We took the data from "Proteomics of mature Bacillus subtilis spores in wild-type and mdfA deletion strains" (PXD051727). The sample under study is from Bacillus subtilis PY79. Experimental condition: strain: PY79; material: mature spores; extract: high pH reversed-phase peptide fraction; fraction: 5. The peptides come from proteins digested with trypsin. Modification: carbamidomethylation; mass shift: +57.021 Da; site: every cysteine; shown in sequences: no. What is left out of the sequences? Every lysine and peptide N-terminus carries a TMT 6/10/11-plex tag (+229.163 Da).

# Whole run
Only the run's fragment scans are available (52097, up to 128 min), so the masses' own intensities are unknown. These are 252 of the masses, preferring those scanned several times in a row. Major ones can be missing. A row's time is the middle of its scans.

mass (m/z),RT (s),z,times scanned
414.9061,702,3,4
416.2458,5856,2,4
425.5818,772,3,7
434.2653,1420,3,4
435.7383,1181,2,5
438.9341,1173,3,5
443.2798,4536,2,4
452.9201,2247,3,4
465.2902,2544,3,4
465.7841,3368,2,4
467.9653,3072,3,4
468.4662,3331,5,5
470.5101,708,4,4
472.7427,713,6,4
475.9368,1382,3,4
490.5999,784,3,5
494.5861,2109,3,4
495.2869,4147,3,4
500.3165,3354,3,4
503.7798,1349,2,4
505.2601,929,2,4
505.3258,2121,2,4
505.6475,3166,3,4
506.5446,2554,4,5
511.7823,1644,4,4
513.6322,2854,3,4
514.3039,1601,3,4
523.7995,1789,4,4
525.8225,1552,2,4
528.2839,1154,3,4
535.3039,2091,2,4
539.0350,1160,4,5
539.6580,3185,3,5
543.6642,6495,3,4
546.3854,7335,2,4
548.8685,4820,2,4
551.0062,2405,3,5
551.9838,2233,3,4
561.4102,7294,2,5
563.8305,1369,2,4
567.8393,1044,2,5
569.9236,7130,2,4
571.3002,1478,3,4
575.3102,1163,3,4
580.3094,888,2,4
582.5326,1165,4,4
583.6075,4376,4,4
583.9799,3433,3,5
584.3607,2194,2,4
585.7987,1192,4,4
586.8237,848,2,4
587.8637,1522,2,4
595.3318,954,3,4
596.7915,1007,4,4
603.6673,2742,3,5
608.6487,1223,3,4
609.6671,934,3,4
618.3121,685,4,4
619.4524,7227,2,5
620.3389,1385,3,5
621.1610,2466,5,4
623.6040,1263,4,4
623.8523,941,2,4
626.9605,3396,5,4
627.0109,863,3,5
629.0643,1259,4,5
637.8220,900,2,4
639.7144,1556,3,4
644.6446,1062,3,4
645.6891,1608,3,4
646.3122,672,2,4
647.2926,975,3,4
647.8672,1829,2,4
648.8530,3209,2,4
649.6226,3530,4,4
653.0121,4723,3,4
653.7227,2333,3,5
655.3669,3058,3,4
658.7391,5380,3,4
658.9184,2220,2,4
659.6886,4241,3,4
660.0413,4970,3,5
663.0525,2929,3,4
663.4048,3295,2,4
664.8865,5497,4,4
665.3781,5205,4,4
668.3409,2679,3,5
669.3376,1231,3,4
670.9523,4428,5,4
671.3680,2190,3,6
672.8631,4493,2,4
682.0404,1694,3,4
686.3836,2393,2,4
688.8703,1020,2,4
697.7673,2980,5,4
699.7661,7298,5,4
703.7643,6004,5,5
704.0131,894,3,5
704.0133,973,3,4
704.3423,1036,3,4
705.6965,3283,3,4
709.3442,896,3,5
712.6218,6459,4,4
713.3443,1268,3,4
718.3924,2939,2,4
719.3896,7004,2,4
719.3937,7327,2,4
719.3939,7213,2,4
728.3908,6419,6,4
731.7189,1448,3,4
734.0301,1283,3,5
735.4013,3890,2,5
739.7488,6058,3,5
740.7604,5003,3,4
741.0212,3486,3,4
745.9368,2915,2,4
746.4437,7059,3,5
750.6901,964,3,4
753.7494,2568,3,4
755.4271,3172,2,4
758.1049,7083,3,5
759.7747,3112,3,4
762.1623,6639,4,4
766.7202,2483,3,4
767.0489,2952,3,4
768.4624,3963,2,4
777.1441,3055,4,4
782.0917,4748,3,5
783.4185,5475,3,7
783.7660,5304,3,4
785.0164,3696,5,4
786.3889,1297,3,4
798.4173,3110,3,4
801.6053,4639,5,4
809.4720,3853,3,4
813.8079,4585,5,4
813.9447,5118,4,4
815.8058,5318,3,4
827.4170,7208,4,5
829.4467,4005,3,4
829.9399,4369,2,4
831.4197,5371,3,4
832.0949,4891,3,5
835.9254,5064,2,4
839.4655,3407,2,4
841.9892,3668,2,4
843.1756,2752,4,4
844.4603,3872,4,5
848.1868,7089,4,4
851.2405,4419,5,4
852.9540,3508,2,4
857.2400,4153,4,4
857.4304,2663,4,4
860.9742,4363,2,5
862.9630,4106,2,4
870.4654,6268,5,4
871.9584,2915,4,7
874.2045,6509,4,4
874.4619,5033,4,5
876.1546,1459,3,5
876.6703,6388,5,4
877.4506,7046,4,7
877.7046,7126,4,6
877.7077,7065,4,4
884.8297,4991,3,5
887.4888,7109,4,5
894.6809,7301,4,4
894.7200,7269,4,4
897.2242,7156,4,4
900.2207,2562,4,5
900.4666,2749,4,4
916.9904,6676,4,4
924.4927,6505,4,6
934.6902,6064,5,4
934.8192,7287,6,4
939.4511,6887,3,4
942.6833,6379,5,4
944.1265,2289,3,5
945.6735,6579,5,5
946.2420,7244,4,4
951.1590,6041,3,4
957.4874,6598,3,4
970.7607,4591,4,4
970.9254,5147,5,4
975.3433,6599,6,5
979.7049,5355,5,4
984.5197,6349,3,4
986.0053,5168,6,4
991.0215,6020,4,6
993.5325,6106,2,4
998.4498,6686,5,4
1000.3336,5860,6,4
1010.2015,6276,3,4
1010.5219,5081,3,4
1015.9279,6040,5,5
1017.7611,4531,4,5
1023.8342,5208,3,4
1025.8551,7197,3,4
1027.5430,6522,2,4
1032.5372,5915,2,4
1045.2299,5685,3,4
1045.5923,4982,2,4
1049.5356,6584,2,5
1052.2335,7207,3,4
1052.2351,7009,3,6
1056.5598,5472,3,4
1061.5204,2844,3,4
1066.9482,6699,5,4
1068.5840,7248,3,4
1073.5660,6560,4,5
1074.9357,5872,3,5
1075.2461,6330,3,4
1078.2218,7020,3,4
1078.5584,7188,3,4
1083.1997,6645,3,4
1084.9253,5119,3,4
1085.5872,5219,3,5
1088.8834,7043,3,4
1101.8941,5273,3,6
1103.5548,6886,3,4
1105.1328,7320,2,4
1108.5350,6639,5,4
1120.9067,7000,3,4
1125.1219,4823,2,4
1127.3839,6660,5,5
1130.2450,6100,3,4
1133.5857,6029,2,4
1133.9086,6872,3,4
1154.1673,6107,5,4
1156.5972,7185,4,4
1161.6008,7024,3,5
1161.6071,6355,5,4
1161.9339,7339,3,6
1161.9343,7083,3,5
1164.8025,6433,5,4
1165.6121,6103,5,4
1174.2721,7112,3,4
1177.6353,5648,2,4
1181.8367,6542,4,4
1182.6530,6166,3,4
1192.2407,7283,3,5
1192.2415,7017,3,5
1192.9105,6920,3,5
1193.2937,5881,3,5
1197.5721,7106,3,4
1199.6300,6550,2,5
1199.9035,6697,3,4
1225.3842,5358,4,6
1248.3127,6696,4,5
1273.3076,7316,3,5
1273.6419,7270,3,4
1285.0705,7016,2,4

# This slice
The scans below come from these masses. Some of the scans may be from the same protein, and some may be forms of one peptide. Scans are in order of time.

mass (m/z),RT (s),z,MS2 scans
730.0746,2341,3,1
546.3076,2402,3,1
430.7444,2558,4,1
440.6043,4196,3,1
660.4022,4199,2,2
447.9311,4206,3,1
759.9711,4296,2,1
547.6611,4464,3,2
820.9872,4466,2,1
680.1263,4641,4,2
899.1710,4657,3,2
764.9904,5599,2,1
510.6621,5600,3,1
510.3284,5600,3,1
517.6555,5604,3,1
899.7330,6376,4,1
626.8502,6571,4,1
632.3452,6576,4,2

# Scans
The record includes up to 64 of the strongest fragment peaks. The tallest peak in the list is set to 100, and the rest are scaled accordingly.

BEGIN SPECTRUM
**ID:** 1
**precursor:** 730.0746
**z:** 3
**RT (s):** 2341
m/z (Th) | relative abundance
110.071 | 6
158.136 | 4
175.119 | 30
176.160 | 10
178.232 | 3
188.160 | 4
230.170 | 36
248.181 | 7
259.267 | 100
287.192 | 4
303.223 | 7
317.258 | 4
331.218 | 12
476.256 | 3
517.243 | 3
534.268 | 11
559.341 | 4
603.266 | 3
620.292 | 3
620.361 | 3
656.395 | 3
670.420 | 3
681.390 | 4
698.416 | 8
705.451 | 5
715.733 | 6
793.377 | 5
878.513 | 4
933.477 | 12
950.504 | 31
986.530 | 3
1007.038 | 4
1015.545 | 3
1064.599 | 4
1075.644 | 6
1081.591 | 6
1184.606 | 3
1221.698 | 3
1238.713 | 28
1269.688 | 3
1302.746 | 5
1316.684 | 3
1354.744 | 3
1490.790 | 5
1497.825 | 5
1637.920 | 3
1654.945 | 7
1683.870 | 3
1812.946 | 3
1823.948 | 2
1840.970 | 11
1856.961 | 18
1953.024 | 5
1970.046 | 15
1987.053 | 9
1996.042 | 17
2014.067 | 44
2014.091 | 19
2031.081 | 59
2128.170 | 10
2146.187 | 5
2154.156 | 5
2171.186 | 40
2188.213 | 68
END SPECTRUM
Ranked matches:
* TPNRHDYALKPFDR - very strong, 99%
Explained peaks: prec = 2188.213 | tag ion = 230.170 | b(6) = 950.504 | y(1) = 175.119 | y(8) = 1238.713 | b(13) = 2014.091 | b(6)-NH3 = 933.477 | b(1) = 331.218 | y(13)-NH3 = 1840.970 | y(4) = 534.268 | b(4) = 698.416 | a(1) = 303.223 | b(10) = 1654.945 | imm. H = 110.071 | y(7) = 1075.644 | y(10) = 1490.790 | int(YALK) = 705.451 | b(4)-NH3 = 681.390 | a(4) = 670.420 | b(8) = 1184.606 | b(10)-NH3 = 1637.920 | y(4)-NH3 = 517.243 | int(PNRHD) = 620.292

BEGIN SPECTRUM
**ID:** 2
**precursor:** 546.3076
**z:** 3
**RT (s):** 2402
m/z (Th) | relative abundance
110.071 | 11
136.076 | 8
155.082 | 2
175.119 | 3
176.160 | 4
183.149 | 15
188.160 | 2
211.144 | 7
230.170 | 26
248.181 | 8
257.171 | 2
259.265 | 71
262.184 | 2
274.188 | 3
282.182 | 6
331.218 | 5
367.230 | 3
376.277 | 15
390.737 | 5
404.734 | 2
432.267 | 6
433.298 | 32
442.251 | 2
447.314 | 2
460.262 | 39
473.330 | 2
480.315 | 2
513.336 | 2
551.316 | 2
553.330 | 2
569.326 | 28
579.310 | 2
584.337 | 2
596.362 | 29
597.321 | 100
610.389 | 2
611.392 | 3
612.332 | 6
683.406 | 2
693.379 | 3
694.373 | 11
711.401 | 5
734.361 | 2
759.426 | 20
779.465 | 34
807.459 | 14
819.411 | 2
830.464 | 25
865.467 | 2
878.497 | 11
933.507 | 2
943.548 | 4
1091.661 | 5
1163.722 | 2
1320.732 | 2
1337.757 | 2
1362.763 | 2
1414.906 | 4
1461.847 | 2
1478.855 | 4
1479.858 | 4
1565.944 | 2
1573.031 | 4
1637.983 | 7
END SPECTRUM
Ranked matches:
* TEHPLAYYGK - very strong, 99%
Explained peaks: b(3) = 597.321 | b(2) = 460.262 | a(5) = 779.465 | y(2) = 433.298 | y(3) = 596.362 | a(3) = 569.326 | tag ion = 230.170 | y(5) = 830.464 | y(4) = 759.426 | y(1) = 376.277 | int(PL-CO) = 183.149 | b(5) = 807.459 | b(4) = 694.373 | imm. H = 110.071 | b(6) = 878.497 | imm. Y = 136.076 | int(PL) = 211.144 | int(PLA) = 282.182 | a(2) = 432.267 | b(1) = 331.218 | y(6) = 943.548 | b(3)-H2O = 579.310 | b(2)-H2O = 442.251

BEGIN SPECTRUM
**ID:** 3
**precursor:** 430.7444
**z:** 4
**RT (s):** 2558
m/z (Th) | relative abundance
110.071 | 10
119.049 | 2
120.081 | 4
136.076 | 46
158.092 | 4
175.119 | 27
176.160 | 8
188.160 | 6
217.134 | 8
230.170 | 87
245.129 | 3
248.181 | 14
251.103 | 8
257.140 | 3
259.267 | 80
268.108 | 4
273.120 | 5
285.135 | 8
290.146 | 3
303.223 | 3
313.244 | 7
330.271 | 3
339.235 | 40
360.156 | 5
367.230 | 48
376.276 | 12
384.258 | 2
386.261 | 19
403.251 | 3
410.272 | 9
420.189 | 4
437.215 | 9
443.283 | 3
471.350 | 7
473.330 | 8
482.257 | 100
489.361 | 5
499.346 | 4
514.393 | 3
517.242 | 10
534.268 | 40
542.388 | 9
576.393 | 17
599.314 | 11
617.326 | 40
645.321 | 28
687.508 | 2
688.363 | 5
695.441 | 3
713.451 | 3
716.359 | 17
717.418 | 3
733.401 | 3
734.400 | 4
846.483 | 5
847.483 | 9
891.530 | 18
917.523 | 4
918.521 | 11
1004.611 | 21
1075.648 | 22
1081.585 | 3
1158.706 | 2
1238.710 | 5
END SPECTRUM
Relative to scan 1, the neutral mass is about 468.25 Da lighter. Shared peaks include scan 1's y(1), y(4), y(7) and y(8). Shifted by that mass: that scan's b(6) to 482.257 (b(2) here), b(8) to 716.359 (b(4) here).
Ranked matches:
* HDYALKPFDR - very strong, 99%
Explained peaks: b(2) = 482.257 | tag ion = 230.170 | b(1) = 367.230 | imm. Y = 136.076 | y(4) = 534.268 | a(1) = 339.235 | a(3) = 617.326 | b(3) = 645.321 | y(1) = 175.119 | y(7) = 1075.648 | y(6) = 1004.611 | y(5) = 891.530 | b(4) = 716.359 | y(4)-NH3 = 517.242 | imm. H = 110.071 | y(3) = 437.215 | int(ALK) = 542.388 | int(PF-CO) = 217.134 | int(LK) = 471.350 | y(8) = 1238.710 | int(PFD) = 360.156 | y(2)-NH3 = 273.120 | a(4) = 688.363 | imm. F = 120.081 | y(3)-NH3 = 420.189 | y(1)-NH3 = 158.092 | y(2) = 290.146 | int(PF) = 245.129 | int(KPFD) = 717.418

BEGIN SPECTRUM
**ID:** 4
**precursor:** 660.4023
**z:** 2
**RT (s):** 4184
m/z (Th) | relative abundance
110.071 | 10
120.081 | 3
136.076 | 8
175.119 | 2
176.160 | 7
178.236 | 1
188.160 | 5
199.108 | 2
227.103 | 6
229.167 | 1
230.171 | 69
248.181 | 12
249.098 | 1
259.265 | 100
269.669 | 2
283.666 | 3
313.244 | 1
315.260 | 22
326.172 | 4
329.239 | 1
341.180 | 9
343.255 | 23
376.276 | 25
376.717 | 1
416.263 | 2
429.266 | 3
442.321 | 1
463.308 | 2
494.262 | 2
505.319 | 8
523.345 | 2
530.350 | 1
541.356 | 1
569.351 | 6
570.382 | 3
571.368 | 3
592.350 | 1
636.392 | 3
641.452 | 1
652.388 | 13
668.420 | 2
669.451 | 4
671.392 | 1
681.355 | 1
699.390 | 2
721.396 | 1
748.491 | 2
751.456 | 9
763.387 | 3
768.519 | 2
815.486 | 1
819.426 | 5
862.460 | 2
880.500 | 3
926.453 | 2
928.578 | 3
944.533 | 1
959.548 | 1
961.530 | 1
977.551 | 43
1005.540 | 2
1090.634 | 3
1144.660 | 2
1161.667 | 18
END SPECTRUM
Ranked matches:
* LPEVFEK - very strong, 99%
Explained peaks: tag ion = 230.171 | y(6) = 977.551 | y(1) = 376.276 | b(1) = 343.255 | a(1) = 315.260 | y(3) = 652.388 | y(4) = 751.456 | y(2) = 505.319 | b(3) = 569.351 | int(PEV) = 326.172 | imm. F = 120.081 | y(5) = 880.500 | b(4) = 668.420 | a(3) = 541.356 | b(5) = 815.486 | b(6) = 944.533 | y(6)-H2O = 959.548

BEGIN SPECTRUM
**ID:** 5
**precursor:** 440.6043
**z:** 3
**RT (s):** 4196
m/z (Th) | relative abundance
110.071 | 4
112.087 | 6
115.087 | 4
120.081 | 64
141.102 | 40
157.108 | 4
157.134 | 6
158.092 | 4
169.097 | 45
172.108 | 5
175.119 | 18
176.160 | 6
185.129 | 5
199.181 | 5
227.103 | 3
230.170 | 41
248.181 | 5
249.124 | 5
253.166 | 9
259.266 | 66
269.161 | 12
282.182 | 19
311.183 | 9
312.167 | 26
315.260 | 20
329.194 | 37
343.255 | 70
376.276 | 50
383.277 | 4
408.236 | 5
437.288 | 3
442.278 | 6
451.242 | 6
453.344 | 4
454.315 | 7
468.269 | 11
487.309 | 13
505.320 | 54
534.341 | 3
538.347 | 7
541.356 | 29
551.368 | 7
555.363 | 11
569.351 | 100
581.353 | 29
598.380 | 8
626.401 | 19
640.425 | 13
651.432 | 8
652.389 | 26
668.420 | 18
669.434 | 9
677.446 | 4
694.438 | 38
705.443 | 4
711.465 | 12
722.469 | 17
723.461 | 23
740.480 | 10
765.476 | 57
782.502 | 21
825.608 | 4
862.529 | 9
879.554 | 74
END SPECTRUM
Same neutral mass as scan 4, in a different charge state and at about the same time. Shared peaks include that scan's b(1), b(3), b(4), y(1), y(2) and y(3).
Ranked matches:
* LPEVFEK - strong, 95%
Explained peaks: b(3) = 569.351 | b(1) = 343.255 | imm. F = 120.081 | y(2) = 505.320 | y(1) = 376.276 | tag ion = 230.170 | a(3) = 541.356 | y(3) = 652.389 | a(1) = 315.260 | b(4) = 668.420 | a(4) = 640.425 | y(2)-H2O = 487.309 | y(2)²⁺ = 253.166

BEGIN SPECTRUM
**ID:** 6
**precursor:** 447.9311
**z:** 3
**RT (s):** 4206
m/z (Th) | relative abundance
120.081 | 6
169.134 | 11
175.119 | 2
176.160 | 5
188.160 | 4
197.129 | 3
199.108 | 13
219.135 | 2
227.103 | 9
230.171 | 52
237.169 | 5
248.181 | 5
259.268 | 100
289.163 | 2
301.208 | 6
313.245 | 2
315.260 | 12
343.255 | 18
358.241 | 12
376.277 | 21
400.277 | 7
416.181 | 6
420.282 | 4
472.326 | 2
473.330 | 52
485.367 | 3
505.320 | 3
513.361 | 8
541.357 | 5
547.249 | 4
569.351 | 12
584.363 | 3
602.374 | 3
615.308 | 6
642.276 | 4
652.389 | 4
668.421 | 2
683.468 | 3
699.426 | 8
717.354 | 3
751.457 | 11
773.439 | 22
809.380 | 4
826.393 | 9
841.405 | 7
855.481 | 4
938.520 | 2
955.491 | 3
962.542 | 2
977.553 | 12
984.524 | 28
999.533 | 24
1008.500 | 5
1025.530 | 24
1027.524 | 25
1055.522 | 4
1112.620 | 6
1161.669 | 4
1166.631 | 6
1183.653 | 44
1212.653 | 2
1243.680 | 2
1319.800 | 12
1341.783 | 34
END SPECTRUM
Against scan 5, the neutral mass is about 21.98 Da heavier. The peaks in common include scan 5's b(1), b(3), b(4) and y(1).
Ranked matches:
* LPEVFEK with a sodium ion in place of a proton (+21.982 Da); the site is not settled - strong, 90%
Explained peaks: tag ion = 230.171 | prec = 1341.783 | y(6) = 999.533 | y(4) = 773.439 | y(1) = 376.277 | b(1) = 343.255 | b(3) = 569.351 | a(1) = 315.260 | imm. F = 120.081 | a(3) = 541.357 | b(4) = 668.421

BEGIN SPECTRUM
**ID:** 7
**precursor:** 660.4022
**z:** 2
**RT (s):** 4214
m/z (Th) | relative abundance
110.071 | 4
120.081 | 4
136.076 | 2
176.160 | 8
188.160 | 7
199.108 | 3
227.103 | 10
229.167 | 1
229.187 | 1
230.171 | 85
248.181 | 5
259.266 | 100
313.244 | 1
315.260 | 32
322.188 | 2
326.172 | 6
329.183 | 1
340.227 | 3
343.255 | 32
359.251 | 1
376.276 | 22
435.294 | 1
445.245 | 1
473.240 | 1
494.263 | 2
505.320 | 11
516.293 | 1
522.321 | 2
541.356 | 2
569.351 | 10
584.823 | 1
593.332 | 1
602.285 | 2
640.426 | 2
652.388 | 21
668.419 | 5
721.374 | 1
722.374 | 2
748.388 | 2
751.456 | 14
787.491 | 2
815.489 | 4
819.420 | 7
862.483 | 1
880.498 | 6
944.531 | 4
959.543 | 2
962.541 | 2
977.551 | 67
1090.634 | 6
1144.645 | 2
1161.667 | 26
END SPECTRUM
The same precursor as scan 4. The peaks in common include scan 4's b(5), b(6), y(1), y(2), y(3), y(4), y(5) and y(6).
Ranked matches:
* LPEVFEK - very strong, 99%
Explained peaks: tag ion = 230.171 | y(6) = 977.551 | b(1) = 343.255 | a(1) = 315.260 | y(1) = 376.276 | y(3) = 652.388 | y(4) = 751.456 | y(2) = 505.320 | b(3) = 569.351 | int(PE) = 227.103 | int(PEV) = 326.172 | y(5) = 880.498 | b(4) = 668.419 | imm. F = 120.081 | b(5) = 815.489 | b(6) = 944.531 | int(PE-CO) = 199.108 | a(4) = 640.426 | y(6)-H2O = 959.543 | int(PEVFE) = 602.285 | a(3) = 541.356 | a(5) = 787.491 | int(PEVF) = 473.240 | y(5)-H2O = 862.483 | y(1)-NH3 = 359.251

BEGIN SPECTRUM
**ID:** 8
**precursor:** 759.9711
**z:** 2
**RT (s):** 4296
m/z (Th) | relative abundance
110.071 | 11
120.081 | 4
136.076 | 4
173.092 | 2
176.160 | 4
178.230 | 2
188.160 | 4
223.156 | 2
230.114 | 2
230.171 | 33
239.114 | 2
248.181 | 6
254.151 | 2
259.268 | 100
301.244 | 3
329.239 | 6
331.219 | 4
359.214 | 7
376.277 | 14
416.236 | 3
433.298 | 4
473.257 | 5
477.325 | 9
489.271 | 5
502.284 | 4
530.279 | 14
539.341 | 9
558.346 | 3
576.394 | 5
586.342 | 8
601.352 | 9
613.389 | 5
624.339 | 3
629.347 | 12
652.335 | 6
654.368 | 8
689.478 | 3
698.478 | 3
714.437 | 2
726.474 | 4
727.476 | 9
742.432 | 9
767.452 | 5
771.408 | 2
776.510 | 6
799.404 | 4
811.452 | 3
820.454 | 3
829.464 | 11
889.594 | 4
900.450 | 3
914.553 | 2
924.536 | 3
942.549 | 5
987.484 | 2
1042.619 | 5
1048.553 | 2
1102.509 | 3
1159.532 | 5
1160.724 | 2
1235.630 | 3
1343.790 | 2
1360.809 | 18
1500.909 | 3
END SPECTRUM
Ranked matches: no confident match
Part of the spectrum fits: EGNVLSLVTK, charge 2, m/z 759.47; its peaks: y(1) = 376.277 | b(2) = 416.236 | y(2) = 477.325 | b(3) = 530.279 | y(3) = 576.394 | b(4) = 629.347 | y(4) = 689.478 | b(5) = 742.432 | y(5) = 776.510 | b(6) = 829.464 | y(6) = 889.594 | b(7) = 942.549

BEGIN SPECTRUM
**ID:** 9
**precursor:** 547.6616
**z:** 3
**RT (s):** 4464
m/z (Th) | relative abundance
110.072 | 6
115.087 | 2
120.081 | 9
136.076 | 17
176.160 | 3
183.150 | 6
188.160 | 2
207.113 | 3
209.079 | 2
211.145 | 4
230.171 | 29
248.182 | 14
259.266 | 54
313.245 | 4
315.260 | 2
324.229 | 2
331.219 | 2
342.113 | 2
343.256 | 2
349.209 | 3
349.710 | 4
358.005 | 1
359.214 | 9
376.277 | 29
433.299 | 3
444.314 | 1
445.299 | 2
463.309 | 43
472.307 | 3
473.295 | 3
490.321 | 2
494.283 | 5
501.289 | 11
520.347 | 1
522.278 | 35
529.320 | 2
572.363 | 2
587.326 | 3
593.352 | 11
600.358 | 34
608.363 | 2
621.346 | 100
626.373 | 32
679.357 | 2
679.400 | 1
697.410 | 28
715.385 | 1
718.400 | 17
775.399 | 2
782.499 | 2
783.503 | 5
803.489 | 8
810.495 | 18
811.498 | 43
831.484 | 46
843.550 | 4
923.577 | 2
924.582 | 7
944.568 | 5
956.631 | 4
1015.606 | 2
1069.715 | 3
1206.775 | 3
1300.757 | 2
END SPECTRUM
Ranked matches:
* EYVPILAYSK - very strong, 99%
Explained peaks: b(3) = 621.346 | b(5) = 831.484 | y(2) = 463.309 | b(2) = 522.278 | y(3) = 626.373 | tag ion = 230.171 | y(1) = 376.277 | y(4) = 697.410 | y(5) = 810.495 | imm. Y = 136.076 | b(4) = 718.400 | a(3) = 593.352 | b(1) = 359.214 | a(5) = 803.489 | int(PI-CO) = 183.150 | a(2) = 494.283 | b(6) = 944.568 | int(PI) = 211.145 | y(4)²⁺ = 349.209 | a(1) = 331.219 | y(3)-H2O = 608.363 | int(PIL) = 324.229 | y(6) = 923.577 | y(2)-H2O = 445.299 | b(7) = 1015.606 | y(4)-H2O = 679.400

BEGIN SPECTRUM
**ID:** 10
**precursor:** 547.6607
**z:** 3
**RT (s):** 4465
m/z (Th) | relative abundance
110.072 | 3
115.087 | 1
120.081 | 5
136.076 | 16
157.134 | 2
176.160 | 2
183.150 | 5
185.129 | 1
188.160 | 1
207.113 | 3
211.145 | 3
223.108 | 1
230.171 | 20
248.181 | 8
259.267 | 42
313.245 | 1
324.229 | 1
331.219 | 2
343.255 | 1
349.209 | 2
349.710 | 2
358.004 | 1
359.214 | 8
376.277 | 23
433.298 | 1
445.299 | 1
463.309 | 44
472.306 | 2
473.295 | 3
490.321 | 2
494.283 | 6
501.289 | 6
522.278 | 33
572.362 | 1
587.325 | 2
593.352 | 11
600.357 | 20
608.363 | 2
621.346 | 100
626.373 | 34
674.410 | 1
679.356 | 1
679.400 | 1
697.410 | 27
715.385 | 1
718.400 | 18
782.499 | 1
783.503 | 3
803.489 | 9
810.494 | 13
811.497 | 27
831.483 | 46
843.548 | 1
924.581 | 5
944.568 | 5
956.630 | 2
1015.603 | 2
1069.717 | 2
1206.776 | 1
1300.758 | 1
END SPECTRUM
Same precursor as scan 9 and at about the same time. Shared peaks include that scan's b(6), b(7), y(1), y(2), y(3), y(4), y(4)²⁺ and y(5).
Ranked matches:
* EYVPILAYSK - very strong, 99%
Explained peaks: b(3) = 621.346 | b(5) = 831.483 | y(2) = 463.309 | y(3) = 626.373 | b(2) = 522.278 | y(4) = 697.410 | y(1) = 376.277 | tag ion = 230.171 | b(4) = 718.400 | imm. Y = 136.076 | y(5) = 810.494 | a(3) = 593.352 | a(5) = 803.489 | b(1) = 359.214 | a(2) = 494.283 | int(PI-CO) = 183.150 | b(6) = 944.568 | int(PI) = 211.145 | y(3)-H2O = 608.363 | int(LA-CO) = 157.134 | b(7) = 1015.603 | a(1) = 331.219 | y(4)²⁺ = 349.209 | y(2)-H2O = 445.299 | y(4)-H2O = 679.400 | int(PIL) = 324.229 | int(LA) = 185.129

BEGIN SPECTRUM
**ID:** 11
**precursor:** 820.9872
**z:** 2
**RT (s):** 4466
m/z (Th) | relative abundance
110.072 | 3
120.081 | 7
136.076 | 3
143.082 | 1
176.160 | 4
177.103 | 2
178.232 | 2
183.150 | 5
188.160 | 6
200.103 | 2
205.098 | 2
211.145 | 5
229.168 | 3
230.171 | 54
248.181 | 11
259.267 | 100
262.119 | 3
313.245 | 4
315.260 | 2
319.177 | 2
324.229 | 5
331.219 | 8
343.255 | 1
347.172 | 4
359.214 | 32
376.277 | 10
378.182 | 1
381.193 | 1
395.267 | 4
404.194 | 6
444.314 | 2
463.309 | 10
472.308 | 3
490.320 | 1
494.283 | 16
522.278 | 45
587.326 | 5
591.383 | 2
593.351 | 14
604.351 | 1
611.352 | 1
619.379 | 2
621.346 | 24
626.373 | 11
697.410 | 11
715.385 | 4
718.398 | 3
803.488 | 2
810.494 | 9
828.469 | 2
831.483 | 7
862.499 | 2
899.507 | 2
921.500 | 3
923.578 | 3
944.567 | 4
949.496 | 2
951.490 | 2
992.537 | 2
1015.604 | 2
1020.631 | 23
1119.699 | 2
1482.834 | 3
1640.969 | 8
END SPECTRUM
Same neutral mass as scan 10, at another charge and at about the same time. Shared peaks include that scan's b(5), b(6), b(7), y(1), y(2), y(3), y(4) and y(5).
Ranked matches:
* EYVPILAYSK - very strong, 99%
Explained peaks: tag ion = 230.171 | b(2) = 522.278 | b(1) = 359.214 | b(3) = 621.346 | y(7) = 1020.631 | a(2) = 494.283 | a(3) = 593.351 | y(3) = 626.373 | y(4) = 697.410 | y(2) = 463.309 | y(1) = 376.277 | y(5) = 810.494 | a(1) = 331.219 | prec = 1640.969 | b(5) = 831.483 | int(PI-CO) = 183.150 | int(PIL) = 324.229 | int(PI) = 211.145 | int(PILA) = 395.267 | b(6) = 944.567 | b(4) = 718.398 | imm. Y = 136.076 | y(6) = 923.578 | a(5) = 803.488 | b(7) = 1015.604 | y(8) = 1119.699

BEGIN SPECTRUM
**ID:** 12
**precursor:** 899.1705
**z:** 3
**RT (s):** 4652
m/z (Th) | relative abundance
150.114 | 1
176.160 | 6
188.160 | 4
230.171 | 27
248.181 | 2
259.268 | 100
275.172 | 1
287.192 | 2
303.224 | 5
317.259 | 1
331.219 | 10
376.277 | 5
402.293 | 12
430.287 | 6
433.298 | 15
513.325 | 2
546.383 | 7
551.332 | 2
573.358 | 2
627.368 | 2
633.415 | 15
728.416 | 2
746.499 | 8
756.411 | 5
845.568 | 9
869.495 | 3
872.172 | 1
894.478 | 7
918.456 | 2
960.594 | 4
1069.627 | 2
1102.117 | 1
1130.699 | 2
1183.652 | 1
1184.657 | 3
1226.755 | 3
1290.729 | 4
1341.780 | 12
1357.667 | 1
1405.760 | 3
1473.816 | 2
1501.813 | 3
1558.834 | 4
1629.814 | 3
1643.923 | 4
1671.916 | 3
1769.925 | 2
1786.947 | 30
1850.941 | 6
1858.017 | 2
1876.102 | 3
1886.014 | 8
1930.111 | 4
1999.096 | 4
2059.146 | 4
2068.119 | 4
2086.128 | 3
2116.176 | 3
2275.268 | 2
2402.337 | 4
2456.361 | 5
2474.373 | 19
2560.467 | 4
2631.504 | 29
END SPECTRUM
Ranked matches:
* TVM(+15.99)NELKDCGLDVISIGK - very strong, 99%
Explained peaks: b(12)-CH4SO = 1786.947 | tag ion = 230.171 | y(4) = 633.415 | y(2) = 433.298 | b(8)-CH4SO = 1341.780 | a(2) = 402.293 | b(1) = 331.219 | y(6) = 845.568 | y(5) = 746.499 | b(13)-CH4SO = 1886.014 | y(3) = 546.383 | b(12) = 1850.941 | b(2) = 430.287 | b(5)-CH4SO = 756.411 | y(1) = 376.277 | a(1) = 303.224 | b(14)-CH4SO = 1999.096 | y(7) = 960.594 | b(10)-CH4SO = 1558.834 | b(11)-CH4SO = 1671.916 | y(13) = 1876.102 | b(15)-CH4SO = 2086.128 | b(6)-CH4SO = 869.495 | b(9)-CH4SO = 1501.813 | b(7)-CH4SO = 1226.755 | b(4)-CH4SO = 627.368 | y(9) = 1130.699 | b(3)-CH4SO = 513.325

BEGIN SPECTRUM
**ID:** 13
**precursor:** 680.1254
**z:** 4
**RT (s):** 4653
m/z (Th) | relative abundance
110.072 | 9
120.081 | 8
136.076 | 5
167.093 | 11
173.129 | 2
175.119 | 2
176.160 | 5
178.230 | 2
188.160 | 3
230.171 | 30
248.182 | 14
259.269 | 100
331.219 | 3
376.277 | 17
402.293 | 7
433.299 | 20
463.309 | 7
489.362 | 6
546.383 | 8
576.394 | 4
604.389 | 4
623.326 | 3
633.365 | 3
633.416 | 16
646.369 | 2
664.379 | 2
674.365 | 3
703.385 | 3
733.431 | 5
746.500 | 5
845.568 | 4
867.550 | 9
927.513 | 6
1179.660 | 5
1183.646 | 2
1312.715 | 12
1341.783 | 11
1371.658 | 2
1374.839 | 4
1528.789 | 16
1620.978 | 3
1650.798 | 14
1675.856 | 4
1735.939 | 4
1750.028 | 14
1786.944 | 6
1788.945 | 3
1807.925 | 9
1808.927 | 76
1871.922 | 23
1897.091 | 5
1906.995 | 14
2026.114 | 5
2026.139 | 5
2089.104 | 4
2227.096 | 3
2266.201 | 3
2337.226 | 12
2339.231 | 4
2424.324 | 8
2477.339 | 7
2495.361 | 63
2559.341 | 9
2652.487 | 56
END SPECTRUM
Ranked matches:
* TVM(+15.99)NELKDCGLDVISIGK plus a sodium ion in place of a proton (+21.982 Da), site not determined - weak, 40%
Explained peaks: b(12)-CH4SO = 1808.927 | tag ion = 230.171 | y(2) = 433.299 | y(1) = 376.277 | y(4) = 633.416 | y(10) = 1312.715 | b(8)-CH4SO = 1341.783 | y(3) = 546.383 | a(2) = 402.293 | y(5) = 746.500 | y(6) = 845.568 | b(1) = 331.219 | y(13)³⁺ = 633.365

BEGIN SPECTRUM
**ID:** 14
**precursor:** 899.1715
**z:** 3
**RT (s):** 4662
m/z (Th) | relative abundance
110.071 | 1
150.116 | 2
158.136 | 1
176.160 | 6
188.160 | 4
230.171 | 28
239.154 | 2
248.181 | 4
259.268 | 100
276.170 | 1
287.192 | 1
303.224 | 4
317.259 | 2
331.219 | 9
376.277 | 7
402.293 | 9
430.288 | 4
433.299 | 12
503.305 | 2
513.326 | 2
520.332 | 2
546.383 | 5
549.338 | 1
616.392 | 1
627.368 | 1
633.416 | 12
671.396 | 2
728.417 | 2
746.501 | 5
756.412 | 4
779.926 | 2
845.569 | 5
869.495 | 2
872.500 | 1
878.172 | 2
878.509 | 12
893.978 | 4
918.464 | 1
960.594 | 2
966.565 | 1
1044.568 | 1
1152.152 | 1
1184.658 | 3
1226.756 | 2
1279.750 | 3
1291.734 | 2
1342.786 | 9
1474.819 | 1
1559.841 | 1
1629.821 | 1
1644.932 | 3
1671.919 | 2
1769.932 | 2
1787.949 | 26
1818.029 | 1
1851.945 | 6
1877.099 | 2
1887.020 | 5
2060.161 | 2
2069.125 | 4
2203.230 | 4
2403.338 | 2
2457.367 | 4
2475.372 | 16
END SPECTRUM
The same precursor as scan 12 and at about the same time. Recurring here: that scan's b(2), y(1), y(2), y(3), y(4), y(5), y(6) and y(7).
Ranked matches:
* TVM(+15.99)NELKDCGLDVISIGK - very strong, 99%
Explained peaks: tag ion = 230.171 | y(2) = 433.299 | y(4) = 633.416 | a(2) = 402.293 | b(1) = 331.219 | y(1) = 376.277 | y(6) = 845.569 | y(3) = 546.383 | y(5) = 746.501 | a(1) = 303.224 | b(2) = 430.288 | b(5)-CH4SO = 756.412 | y(7) = 960.594 | b(6)-CH4SO = 869.495 | b(7)-CH4SO = 1226.756 | b(3)-CH4SO = 513.326 | b(11)-CH4SO = 1671.919 | b(4)-CH4SO = 627.368 | y(4)-NH3 = 616.392

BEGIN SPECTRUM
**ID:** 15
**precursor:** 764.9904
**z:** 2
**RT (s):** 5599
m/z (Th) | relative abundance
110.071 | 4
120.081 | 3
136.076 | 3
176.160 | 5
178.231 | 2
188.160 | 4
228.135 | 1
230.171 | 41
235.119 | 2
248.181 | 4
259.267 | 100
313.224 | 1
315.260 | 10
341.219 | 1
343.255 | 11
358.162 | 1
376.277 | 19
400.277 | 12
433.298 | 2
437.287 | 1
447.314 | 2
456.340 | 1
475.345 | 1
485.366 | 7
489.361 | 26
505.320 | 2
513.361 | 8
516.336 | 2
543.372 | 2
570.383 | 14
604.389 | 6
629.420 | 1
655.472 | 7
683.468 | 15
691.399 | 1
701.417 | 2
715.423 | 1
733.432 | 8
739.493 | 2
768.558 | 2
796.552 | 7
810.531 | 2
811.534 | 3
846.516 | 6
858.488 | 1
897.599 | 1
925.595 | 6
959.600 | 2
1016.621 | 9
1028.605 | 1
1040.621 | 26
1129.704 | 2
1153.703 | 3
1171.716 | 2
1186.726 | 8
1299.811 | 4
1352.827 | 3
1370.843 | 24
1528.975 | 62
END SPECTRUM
Ranked matches:
* LGLGLIEDIK - very strong, 99%
Explained peaks: prec = 1528.975 | tag ion = 230.171 | b(8) = 1040.621 | y(2) = 489.361 | y(1) = 376.277 | b(5) = 683.468 | b(4) = 570.383 | b(2) = 400.277 | b(1) = 343.255 | a(1) = 315.260 | y(7) = 1016.621 | y(9) = 1186.726 | b(3) = 513.361 | y(4) = 733.432 | b(6) = 796.552 | a(5) = 655.472 | a(3) = 485.366 | y(3) = 604.389 | y(5) = 846.516 | b(7) = 925.595 | b(9) = 1153.703 | y(6) = 959.600 | y(8) = 1129.704 | a(6) = 768.558 | y(4)-H2O = 715.423 | int(GLG) = 228.135 | int(GLGL) = 341.219 | a(7) = 897.599 | int(IED) = 358.162
Probable second peptide in the scan: LLSPVAPHLAEELWEK, charge 3, m/z 764.11; its peaks: b(2) = 456.340 | y(2) = 505.320 | b(3) = 543.372 | y(3) = 691.399 | b(5) = 739.493 | b(6) = 810.531

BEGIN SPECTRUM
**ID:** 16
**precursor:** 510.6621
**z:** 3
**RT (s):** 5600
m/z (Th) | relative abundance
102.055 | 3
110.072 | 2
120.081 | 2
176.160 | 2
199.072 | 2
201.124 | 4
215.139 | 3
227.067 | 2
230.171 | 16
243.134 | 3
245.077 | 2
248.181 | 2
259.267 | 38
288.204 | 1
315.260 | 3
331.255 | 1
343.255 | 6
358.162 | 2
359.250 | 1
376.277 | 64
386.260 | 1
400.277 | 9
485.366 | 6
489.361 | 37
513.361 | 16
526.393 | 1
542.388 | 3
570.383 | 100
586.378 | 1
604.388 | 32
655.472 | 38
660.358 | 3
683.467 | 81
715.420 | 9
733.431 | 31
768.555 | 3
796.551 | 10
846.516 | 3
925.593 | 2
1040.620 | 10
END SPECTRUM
Ranked matches:
* LGLGLIEDIK via the M+1 peak - very strong, 99%
Explained peaks: b(4) = 570.383 | b(5) = 683.467 | y(1) = 376.277 | a(5) = 655.472 | y(2) = 489.361 | y(3) = 604.388 | y(4) = 733.431 | tag ion = 230.171 | b(3) = 513.361 | b(6) = 796.551 | b(8) = 1040.620 | y(4)-H2O = 715.420 | b(2) = 400.277 | b(1) = 343.255 | a(3) = 485.366 | a(1) = 315.260 | imm. E = 102.055 | int(IE) = 243.134 | int(IE-CO) = 215.139 | a(6) = 768.555 | y(5) = 846.516 | a(4) = 542.388 | int(IED) = 358.162 | int(ED-H2O) = 227.067 | int(ED) = 245.077 | b(7) = 925.593 | y(1)-NH3 = 359.250 | y(3)-H2O = 586.378

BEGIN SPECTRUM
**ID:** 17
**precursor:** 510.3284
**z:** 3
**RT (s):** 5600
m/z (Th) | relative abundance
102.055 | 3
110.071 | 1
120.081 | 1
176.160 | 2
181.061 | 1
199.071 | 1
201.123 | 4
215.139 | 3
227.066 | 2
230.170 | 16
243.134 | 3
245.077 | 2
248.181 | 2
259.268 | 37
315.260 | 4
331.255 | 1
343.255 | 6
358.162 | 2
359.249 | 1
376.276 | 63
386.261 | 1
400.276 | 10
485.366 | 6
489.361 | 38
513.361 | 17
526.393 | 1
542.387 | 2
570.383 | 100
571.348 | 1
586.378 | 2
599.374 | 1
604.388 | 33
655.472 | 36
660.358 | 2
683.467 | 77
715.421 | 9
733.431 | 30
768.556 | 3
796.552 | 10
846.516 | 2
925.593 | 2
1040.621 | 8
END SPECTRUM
Same neutral mass as scan 15, at another charge and at about the same time. The peaks in common include scan 15's b(6), b(7), b(8), y(1), y(2), y(3), y(4) and y(5).
Ranked matches:
* LGLGLIEDIK - very strong, 99%
Explained peaks: b(4) = 570.383 | b(5) = 683.467 | y(1) = 376.276 | y(2) = 489.361 | a(5) = 655.472 | y(3) = 604.388 | y(4) = 733.431 | b(3) = 513.361 | tag ion = 230.170 | b(2) = 400.276 | b(6) = 796.552 | y(4)-H2O = 715.421 | b(8) = 1040.621 | a(3) = 485.366 | b(1) = 343.255 | a(1) = 315.260 | a(6) = 768.556 | imm. E = 102.055 | int(IE-CO) = 215.139 | int(IE) = 243.134 | y(5) = 846.516 | a(4) = 542.387 | int(ED-H2O) = 227.066 | int(IED) = 358.162 | int(ED) = 245.077 | b(7) = 925.593 | y(3)-H2O = 586.378 | y(1)-NH3 = 359.249

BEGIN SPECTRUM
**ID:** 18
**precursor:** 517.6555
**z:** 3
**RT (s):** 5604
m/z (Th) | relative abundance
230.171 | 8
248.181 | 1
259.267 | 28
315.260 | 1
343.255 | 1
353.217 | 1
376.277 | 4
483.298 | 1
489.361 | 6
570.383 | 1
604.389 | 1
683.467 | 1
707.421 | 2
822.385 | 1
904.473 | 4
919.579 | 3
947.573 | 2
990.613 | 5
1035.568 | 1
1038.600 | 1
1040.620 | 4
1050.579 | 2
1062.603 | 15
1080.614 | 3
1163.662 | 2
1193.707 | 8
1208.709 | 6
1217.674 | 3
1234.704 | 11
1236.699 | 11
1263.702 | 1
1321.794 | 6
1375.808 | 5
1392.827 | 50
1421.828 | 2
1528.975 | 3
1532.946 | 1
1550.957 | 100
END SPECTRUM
Ranked matches: no peptide assigned

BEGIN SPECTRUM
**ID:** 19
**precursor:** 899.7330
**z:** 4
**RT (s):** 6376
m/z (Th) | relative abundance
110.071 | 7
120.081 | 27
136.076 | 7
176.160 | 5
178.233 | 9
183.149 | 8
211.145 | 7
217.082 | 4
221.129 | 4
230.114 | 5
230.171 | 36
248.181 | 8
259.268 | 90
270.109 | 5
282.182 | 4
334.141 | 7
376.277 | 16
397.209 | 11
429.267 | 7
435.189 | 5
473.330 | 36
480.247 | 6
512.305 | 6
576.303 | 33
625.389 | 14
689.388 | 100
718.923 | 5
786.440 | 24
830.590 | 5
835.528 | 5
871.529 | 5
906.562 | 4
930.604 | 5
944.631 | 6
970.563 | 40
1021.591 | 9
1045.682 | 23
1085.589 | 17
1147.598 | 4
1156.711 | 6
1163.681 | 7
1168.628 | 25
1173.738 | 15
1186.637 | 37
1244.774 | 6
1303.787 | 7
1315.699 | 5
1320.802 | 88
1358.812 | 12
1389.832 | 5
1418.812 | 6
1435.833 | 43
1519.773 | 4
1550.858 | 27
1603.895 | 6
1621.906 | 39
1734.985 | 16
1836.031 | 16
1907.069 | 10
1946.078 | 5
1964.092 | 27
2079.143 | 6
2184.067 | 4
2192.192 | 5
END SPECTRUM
Ranked matches:
* AQM(+15.99)LPLADTFADIGATIADN(+0.98)FQTNKPK - very strong, 98%
Explained peaks: b(4) = 689.388 | y(7) = 1320.802 | y(8) = 1435.833 | b(7) = 970.563 | y(10) = 1621.906 | b(9) = 1186.637 | y(2) = 473.330 | tag ion = 230.171 | b(3) = 576.303 | imm. F = 120.081 | y(14) = 1964.092 | y(9) = 1550.858 | b(9)-H2O = 1168.628 | b(5) = 786.440 | y(5) = 1045.682 | b(8) = 1085.589 | y(11) = 1734.985 | y(1) = 376.277 | y(12) = 1836.031 | y(6) = 1173.738 | b(4)-CH4SO = 625.389 | int(PLAD) = 397.209 | y(13) = 1907.069 | b(8)-CH4SO = 1021.591 | int(LP-CO) = 183.149 | int(LP) = 211.145 | int(FAD) = 334.141 | b(2) = 429.267 | y(7)-NH3 = 1303.787 | y(10)-H2O = 1603.895 | y(4) = 944.631 | y(8)-NH3 = 1418.812 | b(3)-CH4SO = 512.305 | y(6)-NH3 = 1156.711 | int(ADTF) = 435.189 | b(6)-CH4SO = 835.528 | y(14)-H2O = 1946.078 | b(10)-H2O = 1315.699 | int(QT) = 230.114 | y(3) = 830.590 | y(16) = 2192.192 | int(DT) = 217.082 | b(12) = 1519.773 | int(PLA) = 282.182 | b(7)-CH4SO = 906.562

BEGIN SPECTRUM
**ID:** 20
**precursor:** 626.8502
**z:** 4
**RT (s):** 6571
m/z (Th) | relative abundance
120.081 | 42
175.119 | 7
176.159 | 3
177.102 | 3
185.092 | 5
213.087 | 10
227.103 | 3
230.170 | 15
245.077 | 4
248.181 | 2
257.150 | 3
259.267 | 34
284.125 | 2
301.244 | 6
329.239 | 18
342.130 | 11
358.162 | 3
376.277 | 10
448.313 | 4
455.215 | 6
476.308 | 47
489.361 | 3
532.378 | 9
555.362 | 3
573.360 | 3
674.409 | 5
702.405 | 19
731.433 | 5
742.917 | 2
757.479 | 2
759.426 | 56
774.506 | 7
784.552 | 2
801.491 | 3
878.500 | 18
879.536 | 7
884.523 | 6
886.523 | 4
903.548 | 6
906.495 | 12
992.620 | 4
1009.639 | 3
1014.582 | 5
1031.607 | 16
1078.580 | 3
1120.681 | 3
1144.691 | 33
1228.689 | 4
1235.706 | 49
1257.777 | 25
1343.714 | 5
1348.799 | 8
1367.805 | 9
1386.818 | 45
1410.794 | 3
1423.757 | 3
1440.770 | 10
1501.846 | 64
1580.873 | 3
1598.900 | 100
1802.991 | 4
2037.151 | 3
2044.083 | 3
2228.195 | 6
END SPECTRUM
Ranked matches:
* VFPEGFPDELLQELEKR - very strong, 99%
Explained peaks: y(11) = 1598.900 | y(10) = 1501.846 | b(5) = 759.426 | b(2) = 476.308 | y(9) = 1386.818 | imm. F = 120.081 | y(7) = 1144.691 | y(8) = 1257.777 | b(4) = 702.405 | a(6) = 878.500 | b(1) = 329.239 | y(6) = 1031.607 | tag ion = 230.170 | b(6) = 906.495 | int(PDE) = 342.130 | int(PD) = 213.087 | y(2) = 532.378 | y(4) = 774.506 | y(1) = 175.119 | y(5) = 903.548 | int(PDEL) = 455.215 | a(1) = 301.244 | a(4) = 674.409 | a(5) = 731.433 | int(PD-CO) = 185.092 | y(6)-NH3 = 1014.582 | y(5)-NH3 = 886.523 | y(13) = 1802.991 | a(2) = 448.313 | int(DE) = 245.077 | int(DEL) = 358.162 | b(3) = 573.360 | int(PE) = 227.103 | y(10)-NH3²⁺ = 742.917 | int(PEG) = 284.125 | y(4)-NH3 = 757.479

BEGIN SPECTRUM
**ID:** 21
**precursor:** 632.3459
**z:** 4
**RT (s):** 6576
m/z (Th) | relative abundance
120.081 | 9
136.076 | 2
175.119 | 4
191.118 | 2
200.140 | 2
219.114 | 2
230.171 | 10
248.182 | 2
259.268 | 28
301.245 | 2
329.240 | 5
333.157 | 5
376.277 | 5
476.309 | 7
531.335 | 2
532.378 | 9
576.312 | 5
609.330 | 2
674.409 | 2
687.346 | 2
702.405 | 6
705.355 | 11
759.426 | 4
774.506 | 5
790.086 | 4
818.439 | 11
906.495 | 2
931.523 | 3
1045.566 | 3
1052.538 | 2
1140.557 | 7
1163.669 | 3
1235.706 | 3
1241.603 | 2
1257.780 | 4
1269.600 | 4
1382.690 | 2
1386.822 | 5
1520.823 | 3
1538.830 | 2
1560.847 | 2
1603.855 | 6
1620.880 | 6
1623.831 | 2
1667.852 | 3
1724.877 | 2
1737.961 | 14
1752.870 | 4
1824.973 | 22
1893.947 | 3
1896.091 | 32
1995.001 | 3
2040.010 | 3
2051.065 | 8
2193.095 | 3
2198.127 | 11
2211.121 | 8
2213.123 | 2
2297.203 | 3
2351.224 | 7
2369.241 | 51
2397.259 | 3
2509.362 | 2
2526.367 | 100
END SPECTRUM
Relative to scan 20, the neutral mass is about 21.98 Da heavier. The peaks in common include scan 20's b(4), b(5), b(6), y(1), y(2), y(4), y(8) and y(9). Moved by the same mass: scan 20's y(11) to 1620.880, y(13) to 1824.973.
Ranked matches:
* VFPEGFPDELLQELEKR, carrying a sodium ion in place of a proton (+21.982 Da) at an undetermined site - strong, 90%
Explained peaks: prec = 2526.367 | y(13) = 1824.973 | y(16) = 2198.127 | tag ion = 230.171 | imm. F = 120.081 | y(2) = 532.378 | y(15) = 2051.065 | b(8) = 1140.557 | b(2) = 476.309 | b(4) = 702.405 | y(11)-NH3 = 1603.855 | y(11) = 1620.880 | y(9) = 1386.822 | y(4) = 774.506 | b(1) = 329.240 | y(1) = 175.119 | b(5) = 759.426 | y(8) = 1257.780 | b(9) = 1269.600 | b(13) = 1752.870 | b(15) = 1995.001 | b(12) = 1623.831 | b(10) = 1382.690 | a(1) = 301.245 | a(13) = 1724.877 | a(4) = 674.409 | b(6) = 906.495 | a(9) = 1241.603

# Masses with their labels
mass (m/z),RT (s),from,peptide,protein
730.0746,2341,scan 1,TPNRHDYALKPFDR,drm
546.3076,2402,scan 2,TEHPLAYYGK,drm
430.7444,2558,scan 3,HDYALKPFDR,drm
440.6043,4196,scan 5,LPEVFEK,drm
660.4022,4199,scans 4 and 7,LPEVFEK,drm
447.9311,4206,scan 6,LPEVFEK + a sodium ion in place of a proton (+21.982 Da) (site open),drm
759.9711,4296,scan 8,unknown,-
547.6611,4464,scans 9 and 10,EYVPILAYSK,drm
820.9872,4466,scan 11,EYVPILAYSK,drm
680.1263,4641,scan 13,TVM(+15.99)NELKDCGLDVISIGK with a sodium ion in place of a proton (+21.982 Da); the site is not settled (only a guess),"drm, if the peptide is right"
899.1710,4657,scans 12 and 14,TVM(+15.99)NELKDCGLDVISIGK,drm
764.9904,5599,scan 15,LGLGLIEDIK,drm
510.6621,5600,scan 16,LGLGLIEDIK via the M+1 peak,drm
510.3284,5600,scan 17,LGLGLIEDIK,drm
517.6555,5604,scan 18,unknown,-
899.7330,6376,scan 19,AQM(+15.99)LPLADTFADIGATIADN(+0.98)FQTNKPK,drm
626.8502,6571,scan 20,VFPEGFPDELLQELEKR,drm
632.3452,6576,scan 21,"VFPEGFPDELLQELEKR and a sodium ion in place of a proton (+21.982 Da), position not fixed by the fragments",drm

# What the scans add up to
- Scans 1, 2, 3, 4, 5, 6, 7, 9, 10, 11, 12, 14, 15, 16, 17, 19, 20 and 21: 9 peptides of Phosphopentomutase (drm, P46353). These scans cover residues 54-63, 68-77, 105-121, 211-242, 311-317, 344-353 and 358-384 of its 394 residues. Scan 13 may belong here too.